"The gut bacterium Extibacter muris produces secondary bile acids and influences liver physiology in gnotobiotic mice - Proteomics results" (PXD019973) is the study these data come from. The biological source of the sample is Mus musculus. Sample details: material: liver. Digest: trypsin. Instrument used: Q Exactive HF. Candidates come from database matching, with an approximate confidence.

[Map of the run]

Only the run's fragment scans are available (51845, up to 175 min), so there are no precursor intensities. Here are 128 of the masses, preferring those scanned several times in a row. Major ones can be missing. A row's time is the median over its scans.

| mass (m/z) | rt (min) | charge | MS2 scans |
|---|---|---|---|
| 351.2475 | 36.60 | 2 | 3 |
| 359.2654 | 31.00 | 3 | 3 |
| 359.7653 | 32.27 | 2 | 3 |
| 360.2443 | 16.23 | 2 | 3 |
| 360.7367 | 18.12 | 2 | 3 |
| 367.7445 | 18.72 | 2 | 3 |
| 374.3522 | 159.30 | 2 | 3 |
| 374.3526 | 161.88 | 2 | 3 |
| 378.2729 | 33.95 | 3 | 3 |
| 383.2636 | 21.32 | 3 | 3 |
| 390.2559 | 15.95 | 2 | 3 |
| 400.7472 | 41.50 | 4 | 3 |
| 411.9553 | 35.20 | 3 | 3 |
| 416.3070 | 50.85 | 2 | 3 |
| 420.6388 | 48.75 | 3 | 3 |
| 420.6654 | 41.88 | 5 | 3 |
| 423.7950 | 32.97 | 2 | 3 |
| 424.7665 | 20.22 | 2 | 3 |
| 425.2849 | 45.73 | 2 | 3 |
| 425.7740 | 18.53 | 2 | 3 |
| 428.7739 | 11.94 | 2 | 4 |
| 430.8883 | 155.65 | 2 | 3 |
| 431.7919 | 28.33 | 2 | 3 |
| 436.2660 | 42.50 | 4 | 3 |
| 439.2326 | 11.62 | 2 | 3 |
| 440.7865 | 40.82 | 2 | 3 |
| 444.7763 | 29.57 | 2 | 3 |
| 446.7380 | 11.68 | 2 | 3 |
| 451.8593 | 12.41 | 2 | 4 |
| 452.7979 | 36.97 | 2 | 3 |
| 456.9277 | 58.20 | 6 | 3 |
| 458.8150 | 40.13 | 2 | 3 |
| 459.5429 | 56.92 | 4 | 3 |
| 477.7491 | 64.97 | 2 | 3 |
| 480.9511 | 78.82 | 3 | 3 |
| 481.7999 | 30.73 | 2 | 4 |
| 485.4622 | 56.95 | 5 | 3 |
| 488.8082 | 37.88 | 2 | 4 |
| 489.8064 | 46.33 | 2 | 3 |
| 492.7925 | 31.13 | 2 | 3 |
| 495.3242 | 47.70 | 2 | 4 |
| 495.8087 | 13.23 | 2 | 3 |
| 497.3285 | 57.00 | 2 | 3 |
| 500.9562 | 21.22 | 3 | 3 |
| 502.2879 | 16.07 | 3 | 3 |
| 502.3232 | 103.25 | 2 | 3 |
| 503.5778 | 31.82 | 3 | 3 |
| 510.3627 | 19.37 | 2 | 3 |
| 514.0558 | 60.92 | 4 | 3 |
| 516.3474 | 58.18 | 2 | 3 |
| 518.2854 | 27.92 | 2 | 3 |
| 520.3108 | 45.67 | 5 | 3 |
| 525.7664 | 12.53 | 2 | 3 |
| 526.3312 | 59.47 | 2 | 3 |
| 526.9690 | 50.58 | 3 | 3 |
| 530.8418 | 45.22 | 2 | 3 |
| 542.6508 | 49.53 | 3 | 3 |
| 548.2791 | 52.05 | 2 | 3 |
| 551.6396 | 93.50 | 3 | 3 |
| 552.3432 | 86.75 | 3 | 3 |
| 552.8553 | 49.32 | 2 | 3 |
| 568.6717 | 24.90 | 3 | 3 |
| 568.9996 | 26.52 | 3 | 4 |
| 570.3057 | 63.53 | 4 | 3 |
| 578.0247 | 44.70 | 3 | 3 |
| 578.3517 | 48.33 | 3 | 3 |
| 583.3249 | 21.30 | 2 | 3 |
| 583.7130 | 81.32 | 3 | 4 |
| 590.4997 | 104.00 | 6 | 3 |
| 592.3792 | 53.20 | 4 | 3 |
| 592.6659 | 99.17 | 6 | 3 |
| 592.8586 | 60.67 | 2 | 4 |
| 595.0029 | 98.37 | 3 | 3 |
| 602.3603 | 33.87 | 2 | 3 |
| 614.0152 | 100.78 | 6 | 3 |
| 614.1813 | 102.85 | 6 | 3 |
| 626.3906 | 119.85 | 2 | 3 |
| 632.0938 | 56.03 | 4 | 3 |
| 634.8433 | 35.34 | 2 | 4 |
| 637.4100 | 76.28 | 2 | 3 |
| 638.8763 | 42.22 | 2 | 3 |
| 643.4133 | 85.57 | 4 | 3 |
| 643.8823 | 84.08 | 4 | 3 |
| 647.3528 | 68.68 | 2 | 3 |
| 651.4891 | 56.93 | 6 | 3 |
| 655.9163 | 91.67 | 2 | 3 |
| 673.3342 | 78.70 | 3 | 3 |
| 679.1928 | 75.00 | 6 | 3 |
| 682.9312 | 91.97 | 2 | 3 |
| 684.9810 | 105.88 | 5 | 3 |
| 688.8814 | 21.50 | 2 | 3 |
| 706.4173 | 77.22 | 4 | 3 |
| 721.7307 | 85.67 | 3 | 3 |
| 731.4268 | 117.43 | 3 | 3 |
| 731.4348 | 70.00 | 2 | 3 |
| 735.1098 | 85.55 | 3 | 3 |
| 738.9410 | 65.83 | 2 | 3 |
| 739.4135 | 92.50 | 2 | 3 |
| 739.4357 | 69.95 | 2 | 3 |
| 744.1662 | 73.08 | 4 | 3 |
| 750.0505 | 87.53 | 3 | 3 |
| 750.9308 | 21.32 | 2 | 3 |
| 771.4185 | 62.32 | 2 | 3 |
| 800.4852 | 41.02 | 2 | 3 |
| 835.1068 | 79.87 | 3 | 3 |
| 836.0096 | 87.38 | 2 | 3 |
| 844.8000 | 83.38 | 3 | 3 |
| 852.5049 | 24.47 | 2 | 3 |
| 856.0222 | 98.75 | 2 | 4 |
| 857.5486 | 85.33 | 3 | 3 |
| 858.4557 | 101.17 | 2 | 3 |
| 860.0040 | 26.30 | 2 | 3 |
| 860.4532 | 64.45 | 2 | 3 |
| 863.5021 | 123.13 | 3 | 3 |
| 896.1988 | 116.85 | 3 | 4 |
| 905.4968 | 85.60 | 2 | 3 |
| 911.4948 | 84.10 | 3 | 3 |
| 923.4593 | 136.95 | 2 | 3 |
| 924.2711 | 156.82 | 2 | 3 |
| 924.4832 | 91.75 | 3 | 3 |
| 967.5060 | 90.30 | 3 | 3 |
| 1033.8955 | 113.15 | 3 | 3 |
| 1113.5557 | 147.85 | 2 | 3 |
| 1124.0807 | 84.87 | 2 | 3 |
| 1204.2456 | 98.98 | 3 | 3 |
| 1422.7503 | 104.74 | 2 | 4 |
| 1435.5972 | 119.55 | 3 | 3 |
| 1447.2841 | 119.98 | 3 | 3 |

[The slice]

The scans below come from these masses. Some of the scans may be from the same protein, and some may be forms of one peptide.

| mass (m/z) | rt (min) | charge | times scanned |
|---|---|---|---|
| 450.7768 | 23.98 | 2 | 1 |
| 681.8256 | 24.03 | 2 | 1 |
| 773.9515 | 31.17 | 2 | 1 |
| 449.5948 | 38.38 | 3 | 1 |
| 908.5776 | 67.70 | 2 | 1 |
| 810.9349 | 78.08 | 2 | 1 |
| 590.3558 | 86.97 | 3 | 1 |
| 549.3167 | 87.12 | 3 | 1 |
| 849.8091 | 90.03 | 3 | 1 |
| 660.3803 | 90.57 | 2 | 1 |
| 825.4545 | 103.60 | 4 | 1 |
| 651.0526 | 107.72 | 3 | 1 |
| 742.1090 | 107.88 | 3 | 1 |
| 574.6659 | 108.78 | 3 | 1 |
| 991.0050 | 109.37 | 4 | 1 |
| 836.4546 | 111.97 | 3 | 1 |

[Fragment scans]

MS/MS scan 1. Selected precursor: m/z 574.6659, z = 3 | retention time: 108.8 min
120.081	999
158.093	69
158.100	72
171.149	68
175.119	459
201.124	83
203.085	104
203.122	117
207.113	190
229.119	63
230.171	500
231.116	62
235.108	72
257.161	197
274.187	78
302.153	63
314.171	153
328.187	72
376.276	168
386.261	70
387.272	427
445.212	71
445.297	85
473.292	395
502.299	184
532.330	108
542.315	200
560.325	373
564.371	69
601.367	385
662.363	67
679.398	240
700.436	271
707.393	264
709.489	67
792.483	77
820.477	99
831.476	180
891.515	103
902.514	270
Top candidate: DK(+229.16)SFLAMVVDIVR, 99%
Source protein: Pyridoxal kinase (Pdxk, Q8K183)
Ion assignments:
- 120.081: imm(F)
- 158.093: y1-NH3
- 175.119: y1
- 201.124: int(DI-CO)
- 203.085: int(AM)
- 203.122: int(MV-CO)
- 207.113: int(SF-CO)
- 229.119: int(DI)
- 230.171: cleaved tag
- 231.116: int(MV)
- 235.108: int(SF)
- 257.161: y2-NH3
- 274.187: y2
- 302.153: int(AMV)
- 314.171: int(VVD)
- 328.187: int(VDI)
- 387.272: y3
- 445.212: int(MVVD)
- 445.297: a2
- 473.292: b2
- 502.299: y4
- 532.330: a3
- 542.315: b3-H2O
- 560.325: b3
- 601.367: y5
- 679.398: a4
- 700.436: y6
- 707.393: b4
- 792.483: a5
- 820.477: b5
- 831.476: y7
- 891.515: b6
- 902.514: y8

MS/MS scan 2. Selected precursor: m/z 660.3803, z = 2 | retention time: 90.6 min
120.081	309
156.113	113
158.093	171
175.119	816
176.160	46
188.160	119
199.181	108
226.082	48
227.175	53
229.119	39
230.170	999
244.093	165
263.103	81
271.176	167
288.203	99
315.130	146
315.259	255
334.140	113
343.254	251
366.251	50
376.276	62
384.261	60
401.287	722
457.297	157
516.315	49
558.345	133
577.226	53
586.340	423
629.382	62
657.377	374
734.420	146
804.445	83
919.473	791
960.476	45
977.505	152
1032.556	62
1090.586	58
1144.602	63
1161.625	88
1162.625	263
Top candidate: (+229.16)-INEAFDLLR, 99%
Source protein: Alcohol dehydrogenase 1 (Adh1, P00329)
Ion assignments:
- 120.081: imm(F)
- 158.093: y1-NH3
- 175.119: y1
- 199.181: int(LL-CO)
- 226.082: int(NE-H2O)
- 227.175: int(LL)
- 229.119: int(DL)
- 230.170: cleaved tag
- 244.093: int(NE)
- 263.103: int(FD)
- 271.176: y2-NH3
- 288.203: y2
- 315.130: int(NEA)
- 315.259: a1
- 334.140: int(AFD)
- 343.254: b1
- 384.261: y3-NH3
- 401.287: y3
- 457.297: b2
- 516.315: y4
- 558.345: a3
- 586.340: b3
- 629.382: a4
- 657.377: b4
- 734.420: y6
- 804.445: b5
- 919.473: b6
- 960.476: y8-NH3
- 977.505: y8
- 1032.556: b7

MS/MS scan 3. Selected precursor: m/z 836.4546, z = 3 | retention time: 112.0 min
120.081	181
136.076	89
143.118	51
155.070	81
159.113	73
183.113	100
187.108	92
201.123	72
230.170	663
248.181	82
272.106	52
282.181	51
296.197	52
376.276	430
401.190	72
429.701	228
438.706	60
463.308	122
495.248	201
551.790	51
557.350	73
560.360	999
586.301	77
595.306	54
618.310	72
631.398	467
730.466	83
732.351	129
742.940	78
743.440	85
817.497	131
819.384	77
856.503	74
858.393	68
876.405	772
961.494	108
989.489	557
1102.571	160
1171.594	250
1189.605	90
Top candidate: (+229.16)-DSWNSGIISVMSALSVAPSK(+229.16), 99%
Source protein: MICOS complex subunit MIC13 (Micos13, Q8R404)
Ion assignments:
- 159.113: int(SV-CO)
- 183.113: int(IS-H2O)
- 187.108: int(SV)
- 201.123: int(IS)
- 230.170: cleaved tag
- 376.276: y1
- 463.308: y2
- 560.360: y3
- 618.310: b3
- 631.398: y4
- 730.466: y5
- 732.351: b4
- 817.497: y6
- 819.384: b5
- 858.393: b6-H2O
- 876.405: b6
- 961.494: a7
- 989.489: b7
- 1102.571: b8
- 1171.594: b9-H2O
- 1189.605: b9

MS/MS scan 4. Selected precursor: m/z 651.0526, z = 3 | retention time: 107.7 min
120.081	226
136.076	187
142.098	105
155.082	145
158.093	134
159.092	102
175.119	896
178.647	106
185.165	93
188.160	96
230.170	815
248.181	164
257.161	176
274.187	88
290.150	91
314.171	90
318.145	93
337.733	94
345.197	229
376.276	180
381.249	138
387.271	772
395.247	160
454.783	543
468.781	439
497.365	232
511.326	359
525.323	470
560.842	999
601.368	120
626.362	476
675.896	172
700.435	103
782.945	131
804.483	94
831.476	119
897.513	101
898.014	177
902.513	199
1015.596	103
Compared with scan 1, the neutral mass is about 229.16 Da heavier. The peaks in common include that scan's y1, y2, y3, y5, y6, y7 and y8.
Top candidate: (+229.16)-DK(+229.16)SFLAMVVDIVR, 99%
Source protein: Pyridoxal kinase (Pdxk, Q8K183)
Ion assignments:
- 120.081: imm(F)
- 158.093: y1-NH3
- 175.119: y1
- 230.170: cleaved tag
- 257.161: y2-NH3
- 274.187: y2
- 314.171: int(VVD)
- 345.197: b1
- 387.271: y3
- 395.247: b3^2+
- 468.781: b4^2+
- 525.323: b5^2+
- 560.842: b6^2+
- 601.368: y5
- 626.362: b7^2+
- 675.896: b8^2+
- 700.435: y6
- 782.945: b10^2+
- 831.476: y7
- 902.513: y8
- 1015.596: y9

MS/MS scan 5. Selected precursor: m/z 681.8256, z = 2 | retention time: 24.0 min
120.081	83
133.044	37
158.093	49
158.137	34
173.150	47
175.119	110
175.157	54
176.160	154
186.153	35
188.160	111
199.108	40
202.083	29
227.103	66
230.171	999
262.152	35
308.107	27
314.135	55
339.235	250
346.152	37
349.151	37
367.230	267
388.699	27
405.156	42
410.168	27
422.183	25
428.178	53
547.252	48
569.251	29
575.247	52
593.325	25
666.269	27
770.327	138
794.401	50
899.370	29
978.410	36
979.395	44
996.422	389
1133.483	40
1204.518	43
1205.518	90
Top candidate: (+229.16)-HPESNFC(+57.02)SR, 99%
Source protein: Alcohol dehydrogenase 1 (Adh1, P00329)
Ion assignments:
- 120.081: imm(F)
- 133.044: imm(C(cam))
- 158.093: y1-NH3
- 175.119: y1
- 199.108: int(PE-CO)
- 202.083: int(SN)
- 227.103: int(PE)
- 230.171: cleaved tag
- 262.152: y2
- 308.107: int(FC(+57.02))
- 314.135: int(PES)
- 339.235: a1
- 349.151: int(SNF)
- 367.230: b1
- 388.699: b5-H2O^2+
- 405.156: y3-NH3
- 422.183: y3
- 428.178: int(PESN)
- 569.251: y4
- 575.247: int(PESNF)
- 593.325: b3
- 666.269: y5-NH3
- 770.327: y6
- 794.401: b5
- 899.370: y7
- 978.410: y8-H2O
- 979.395: y8-NH3
- 996.422: y8

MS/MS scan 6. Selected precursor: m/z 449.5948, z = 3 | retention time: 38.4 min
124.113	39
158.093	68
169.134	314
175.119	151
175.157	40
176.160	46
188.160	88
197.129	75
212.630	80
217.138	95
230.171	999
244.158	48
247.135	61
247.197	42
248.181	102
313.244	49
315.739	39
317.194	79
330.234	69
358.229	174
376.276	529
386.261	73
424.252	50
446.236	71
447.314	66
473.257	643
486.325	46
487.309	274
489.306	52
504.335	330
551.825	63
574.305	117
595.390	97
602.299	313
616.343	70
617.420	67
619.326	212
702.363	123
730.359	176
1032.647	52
Top candidate: (+229.16)-QDEQLQK(+229.16), 99%
Source protein: Clathrin light chain A (Clta, O08585)
Ion assignments:
- 230.171: cleaved tag
- 244.158: y2-NH3^2+
- 330.234: a1
- 358.229: b1
- 376.276: y1
- 473.257: b2
- 486.325: y2-H2O
- 487.309: y2-NH3
- 504.335: y2
- 574.305: a3
- 602.299: b3
- 617.420: y3
- 702.363: a4
- 730.359: b4

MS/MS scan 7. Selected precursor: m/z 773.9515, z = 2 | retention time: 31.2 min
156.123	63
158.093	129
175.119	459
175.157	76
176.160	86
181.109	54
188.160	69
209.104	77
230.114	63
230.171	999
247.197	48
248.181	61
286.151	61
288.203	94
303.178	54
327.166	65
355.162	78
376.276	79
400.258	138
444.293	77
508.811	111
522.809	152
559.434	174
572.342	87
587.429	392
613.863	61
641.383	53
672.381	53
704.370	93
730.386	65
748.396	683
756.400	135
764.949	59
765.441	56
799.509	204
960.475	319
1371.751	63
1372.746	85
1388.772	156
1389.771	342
Top candidate: (+229.16)-K(+229.16)PDGSTVTQR, 99%
Source protein: Pyridoxal kinase (Pdxk, Q8K183)
Ion assignments:
- 158.093: y1-NH3
- 175.119: y1
- 230.114: int(TQ)
- 230.171: cleaved tag
- 286.151: y2-NH3
- 303.178: y2
- 522.809: b6^2+
- 559.434: a1
- 572.342: b7^2+
- 587.429: b1
- 613.863: b8-H2O^2+
- 730.386: y7-H2O
- 748.396: y7
- 764.949: precursor-H2O^2+
- 765.441: precursor-NH3^2+
- 799.509: b3
- 960.475: y9

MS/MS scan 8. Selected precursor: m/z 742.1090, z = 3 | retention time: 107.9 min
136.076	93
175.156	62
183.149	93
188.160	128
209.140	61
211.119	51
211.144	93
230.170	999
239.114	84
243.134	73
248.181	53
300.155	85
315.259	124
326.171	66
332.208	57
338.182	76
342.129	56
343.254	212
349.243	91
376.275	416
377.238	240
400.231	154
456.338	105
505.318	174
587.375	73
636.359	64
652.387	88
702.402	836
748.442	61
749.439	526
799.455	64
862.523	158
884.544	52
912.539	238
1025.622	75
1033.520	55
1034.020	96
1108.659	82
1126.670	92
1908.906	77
Top candidate: (+229.16)-FPLDPLITHVLPFEK(+229.16), 99%
Source protein: Alcohol dehydrogenase 1 (Adh1, P00329)
Ion assignments:
- 183.149: int(PL-CO)
- 211.119: int(TH-CO)
- 211.144: int(PL)
- 230.170: cleaved tag
- 239.114: int(TH)
- 326.171: int(PLD)
- 338.182: int(THV)
- 349.243: a1
- 376.275: y1
- 377.238: b1
- 505.318: y2
- 587.375: b3
- 652.387: y3
- 702.402: b4
- 749.439: y4
- 799.455: b5
- 862.523: y5
- 884.544: a6
- 912.539: b6
- 1025.622: b7
- 1108.659: b8-H2O
- 1126.670: b8

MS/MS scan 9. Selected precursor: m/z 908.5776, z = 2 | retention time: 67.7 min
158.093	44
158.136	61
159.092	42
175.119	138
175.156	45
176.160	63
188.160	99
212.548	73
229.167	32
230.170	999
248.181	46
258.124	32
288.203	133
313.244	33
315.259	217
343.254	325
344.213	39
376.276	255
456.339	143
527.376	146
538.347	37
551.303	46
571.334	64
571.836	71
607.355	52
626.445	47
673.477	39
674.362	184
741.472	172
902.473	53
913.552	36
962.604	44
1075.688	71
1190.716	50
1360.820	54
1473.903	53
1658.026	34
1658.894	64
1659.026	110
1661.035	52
Top candidate: (+229.16)-IIAVDINK(+229.16)DK(+229.16), 98%
Source protein: Alcohol dehydrogenase 1 (Adh1, P00329)
Ion assignments:
- 230.170: cleaved tag
- 315.259: a1
- 343.254: b1
- 376.276: y1
- 456.339: b2
- 527.376: b3
- 538.347: y5^2+
- 626.445: b4
- 741.472: b5
- 962.604: y4
- 1075.688: y5
- 1190.716: y6
- 1360.820: y8
- 1473.903: y9

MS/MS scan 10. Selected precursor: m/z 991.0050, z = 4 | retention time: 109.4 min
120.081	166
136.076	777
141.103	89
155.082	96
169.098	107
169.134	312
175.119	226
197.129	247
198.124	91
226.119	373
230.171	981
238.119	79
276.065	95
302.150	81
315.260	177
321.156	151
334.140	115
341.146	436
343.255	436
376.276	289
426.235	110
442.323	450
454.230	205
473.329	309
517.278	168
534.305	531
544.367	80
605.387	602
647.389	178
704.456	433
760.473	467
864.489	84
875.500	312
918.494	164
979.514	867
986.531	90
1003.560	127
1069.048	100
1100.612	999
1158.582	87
Top candidate: (+229.16)-LVYVC(+57.02)DPVMGDK(+229.16)WN(+0.98)GEGSMYVPQDLLPVYR with an M+1 precursor, 50%; else (+229.16)-LVYVC(+57.02)DPVMGDK(+229.16)WNGEGSMYVPQDLLPVYR with an M+2 precursor, 40%
Source protein: Pyridoxal kinase (Pdxk, Q8K183)
Ion assignments, assuming the first:
- 136.076: imm(Y)
- 169.134: int(PV-CO)
- 175.119: y1
- 197.129: int(PV)
- 198.124: int(PQ-CO)
- 226.119: int(PQ)
- 230.171: cleaved tag
- 276.065: int(C(+57.02)D)
- 315.260: a1
- 321.156: y2-NH3
- 341.146: int(PQD)
- 343.255: b1
- 442.323: b2
- 454.230: int(PQDL)
- 517.278: y4-NH3
- 534.305: y4
- 605.387: b3
- 647.389: y5
- 704.456: b4
- 760.473: y6
- 864.489: b5
- 875.500: y7
- 918.494: b12^2+
- 979.514: b6
- 986.531: y8-NH3
- 1003.560: y8
- 1069.048: b14^2+
- 1100.612: y9

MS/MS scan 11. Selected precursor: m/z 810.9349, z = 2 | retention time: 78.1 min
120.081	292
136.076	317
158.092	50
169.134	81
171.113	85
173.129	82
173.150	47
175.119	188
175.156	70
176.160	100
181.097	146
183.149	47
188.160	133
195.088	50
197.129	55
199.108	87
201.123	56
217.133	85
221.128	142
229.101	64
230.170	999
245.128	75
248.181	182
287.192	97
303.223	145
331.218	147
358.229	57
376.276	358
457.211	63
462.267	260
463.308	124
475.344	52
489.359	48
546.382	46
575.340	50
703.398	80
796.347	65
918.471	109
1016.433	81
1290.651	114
Top candidate: (+229.16)-TPFQPMLDSSIR, 90%
Source protein: Tensin-1 (Tns1, E9Q0S6)
Ion assignments:
- 120.081: imm(F)
- 158.092: y1-NH3
- 175.119: y1
- 230.170: cleaved tag
- 303.223: a1
- 331.218: b1
- 457.211: int(PMLD)
- 462.267: y4
- 575.340: b3
- 703.398: b4
- 918.471: y8
- 1290.651: y11

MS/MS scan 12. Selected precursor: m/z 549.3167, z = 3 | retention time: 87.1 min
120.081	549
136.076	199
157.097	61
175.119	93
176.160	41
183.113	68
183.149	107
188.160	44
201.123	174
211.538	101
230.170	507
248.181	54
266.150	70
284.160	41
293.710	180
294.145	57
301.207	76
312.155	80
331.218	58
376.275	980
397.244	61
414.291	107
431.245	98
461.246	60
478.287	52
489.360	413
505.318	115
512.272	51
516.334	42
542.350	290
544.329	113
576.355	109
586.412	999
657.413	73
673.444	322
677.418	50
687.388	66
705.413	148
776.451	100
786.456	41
Top candidate: (+229.16)-ALQYAFFAEK(+229.16), 99%
Source protein: Peroxisomal bifunctional enzyme (Ehhadh, Q9DBM2)
Ion assignments:
- 120.081: imm(F)
- 136.076: imm(Y)
- 230.170: cleaved tag
- 301.207: b1
- 376.275: y1
- 414.291: b2
- 505.318: y2
- 542.350: b3
- 576.355: y3
- 677.418: a4
- 705.413: b4
- 776.451: b5

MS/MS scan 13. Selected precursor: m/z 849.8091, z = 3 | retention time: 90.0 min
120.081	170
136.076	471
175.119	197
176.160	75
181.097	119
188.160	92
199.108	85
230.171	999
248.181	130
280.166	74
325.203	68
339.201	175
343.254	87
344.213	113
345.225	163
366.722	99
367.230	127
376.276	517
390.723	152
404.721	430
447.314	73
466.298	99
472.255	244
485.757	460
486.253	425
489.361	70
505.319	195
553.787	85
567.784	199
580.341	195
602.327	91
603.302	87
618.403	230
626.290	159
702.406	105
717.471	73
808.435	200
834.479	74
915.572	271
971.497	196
Top candidate: (+229.16)-HVGGPMYYAASVGLPTVLEK(+229.16), 99%
Source protein: Peroxisomal bifunctional enzyme (Ehhadh, Q9DBM2)
Ion assignments:
- 136.076: imm(Y)
- 181.097: int(PT-H2O)
- 199.108: int(PT)
- 230.171: cleaved tag
- 339.201: b5^2+
- 367.230: b1
- 376.276: y1
- 404.721: b6^2+
- 466.298: b2
- 486.253: b7^2+
- 505.319: y2
- 567.784: b8^2+
- 580.341: b4
- 603.302: b9^2+
- 618.403: y3
- 717.471: y4
- 808.435: b6
- 915.572: y6
- 971.497: b7

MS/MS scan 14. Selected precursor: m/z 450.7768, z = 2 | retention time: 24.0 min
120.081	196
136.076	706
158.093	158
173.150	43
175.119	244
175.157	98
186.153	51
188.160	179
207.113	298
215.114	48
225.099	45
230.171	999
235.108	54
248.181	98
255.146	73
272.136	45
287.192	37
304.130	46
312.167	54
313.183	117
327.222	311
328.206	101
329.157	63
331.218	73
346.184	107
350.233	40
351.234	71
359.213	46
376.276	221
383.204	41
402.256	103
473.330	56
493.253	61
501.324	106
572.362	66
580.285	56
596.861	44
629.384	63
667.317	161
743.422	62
Top candidate: (+229.16)-TAVAGPR, 99%
Source protein: Tensin-1 (Tns1, E9Q0S6)
Ion assignments:
- 158.093: y1-NH3
- 175.119: y1
- 230.171: cleaved tag
- 255.146: y2-NH3
- 312.167: y3-NH3
- 331.218: b1
- 383.204: y4-NH3
- 402.256: b2
- 473.330: a3
- 501.324: b3
- 572.362: b4
- 629.384: b5

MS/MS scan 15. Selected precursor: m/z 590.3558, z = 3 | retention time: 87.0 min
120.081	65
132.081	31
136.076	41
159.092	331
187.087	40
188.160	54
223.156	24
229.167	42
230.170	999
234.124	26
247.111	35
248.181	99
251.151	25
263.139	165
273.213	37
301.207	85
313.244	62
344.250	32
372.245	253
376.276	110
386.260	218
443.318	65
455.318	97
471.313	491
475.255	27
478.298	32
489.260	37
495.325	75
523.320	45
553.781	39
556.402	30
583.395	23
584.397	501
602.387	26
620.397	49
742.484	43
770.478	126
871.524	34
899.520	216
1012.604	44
Top candidate: (+229.16)-AAVLWELHK(+229.16)PF, 99%
Source protein: Alcohol dehydrogenase 1 (Adh1, P00329)
Ion assignments:
- 120.081: imm(F)
- 159.092: imm(W)
- 223.156: int(LH-CO)
- 230.170: cleaved tag
- 251.151: int(LH)
- 263.139: y2
- 273.213: a1
- 301.207: b1
- 344.250: a2
- 372.245: b2
- 443.318: a3
- 455.318: int(K(+229.16)P)
- 471.313: b3
- 495.325: int(HK(+229.16))
- 556.402: a4
- 584.397: b4
- 602.387: y3-H2O
- 620.397: y3
- 742.484: a5
- 770.478: b5
- 871.524: a6
- 899.520: b6
- 1012.604: b7

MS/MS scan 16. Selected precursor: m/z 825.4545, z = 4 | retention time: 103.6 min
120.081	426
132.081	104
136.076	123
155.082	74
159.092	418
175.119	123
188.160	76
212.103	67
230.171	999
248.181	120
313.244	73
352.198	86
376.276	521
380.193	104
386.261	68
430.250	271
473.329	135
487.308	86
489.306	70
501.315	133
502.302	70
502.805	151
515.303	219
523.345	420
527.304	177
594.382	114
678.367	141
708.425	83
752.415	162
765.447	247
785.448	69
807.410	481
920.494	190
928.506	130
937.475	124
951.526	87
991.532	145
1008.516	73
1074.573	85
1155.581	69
Top candidate: (+229.16)-EGVYELATFQMK(+229.16)PGGPALWGNAFK(+229.16), 99%
Source protein: Protein NipSnap homolog 3B (Nipsnap3b, Q9CQE1)
Ion assignments:
- 120.081: imm(F)
- 136.076: imm(Y)
- 155.082: int(PG)
- 159.092: imm(W)
- 212.103: int(PGG)
- 230.171: cleaved tag
- 376.276: y1
- 380.193: int(PGGPA)
- 487.308: a3
- 489.306: int(MK(+229.16))
- 515.303: b3
- 523.345: y2
- 594.382: y3
- 678.367: b4
- 708.425: y4
- 765.447: y5
- 807.410: b5
- 920.494: b6
- 928.506: b12^2+
- 951.526: y6
- 991.532: b7
- 1074.573: b8-H2O

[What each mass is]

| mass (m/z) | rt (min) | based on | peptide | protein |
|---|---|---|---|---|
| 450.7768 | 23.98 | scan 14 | (+229.16)-TAVAGPR | Tns1 |
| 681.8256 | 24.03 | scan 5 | (+229.16)-HPESNFC(+57.02)SR | Adh1 |
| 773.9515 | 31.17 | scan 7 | (+229.16)-K(+229.16)PDGSTVTQR | Pdxk |
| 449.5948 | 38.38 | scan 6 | (+229.16)-QDEQLQK(+229.16) | Clta |
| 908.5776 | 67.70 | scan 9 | (+229.16)-IIAVDINK(+229.16)DK(+229.16) | Adh1 |
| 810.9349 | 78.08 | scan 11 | (+229.16)-TPFQPMLDSSIR | Tns1 |
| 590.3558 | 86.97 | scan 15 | (+229.16)-AAVLWELHK(+229.16)PF | Adh1 |
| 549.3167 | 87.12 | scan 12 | (+229.16)-ALQYAFFAEK(+229.16) | Ehhadh |
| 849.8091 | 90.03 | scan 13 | (+229.16)-HVGGPMYYAASVGLPTVLEK(+229.16) | Ehhadh |
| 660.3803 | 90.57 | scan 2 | (+229.16)-INEAFDLLR | Adh1 |
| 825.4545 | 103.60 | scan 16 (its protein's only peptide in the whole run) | (+229.16)-EGVYELATFQMK(+229.16)PGGPALWGNAFK(+229.16) | Nipsnap3b (rests on one peptide) |
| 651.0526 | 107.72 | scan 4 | (+229.16)-DK(+229.16)SFLAMVVDIVR | Pdxk |
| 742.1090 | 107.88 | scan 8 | (+229.16)-FPLDPLITHVLPFEK(+229.16) | Adh1 |
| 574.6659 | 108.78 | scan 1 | DK(+229.16)SFLAMVVDIVR | Pdxk |
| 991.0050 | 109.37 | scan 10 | (+229.16)-LVYVC(+57.02)DPVMGDK(+229.16)WN(+0.98)GEGSMYVPQDLLPVYR with an M+1 precursor (uncertain) | Pdxk |
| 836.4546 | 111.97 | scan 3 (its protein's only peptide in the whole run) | (+229.16)-DSWNSGIISVMSALSVAPSK(+229.16) | Micos13 (rests on one peptide) |

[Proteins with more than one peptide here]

- Scans 1, 4, 7 and 10: 3 peptides of Pyridoxal kinase (Pdxk, Q8K183). These scans cover residues 87-99, 108-137 and 209-218 of its 312 residues.
- Scans 2, 5, 8, 9 and 15: 5 peptides of Alcohol dehydrogenase 1 (Adh1, P00329). These scans cover residues 12-22, 106-114, 220-229 and 341-364 of its 375 residues.
- Scans 11 and 14: 2 peptides of Tensin-1 (Tns1, E9Q0S6). These scans cover residues 1187-1193 and 1260-1271 of its 1888 residues.
- Scans 12 and 13: 2 peptides of Peroxisomal bifunctional enzyme (Ehhadh, Q9DBM2). These scans cover residues 265-274 and 654-673 of its 718 residues.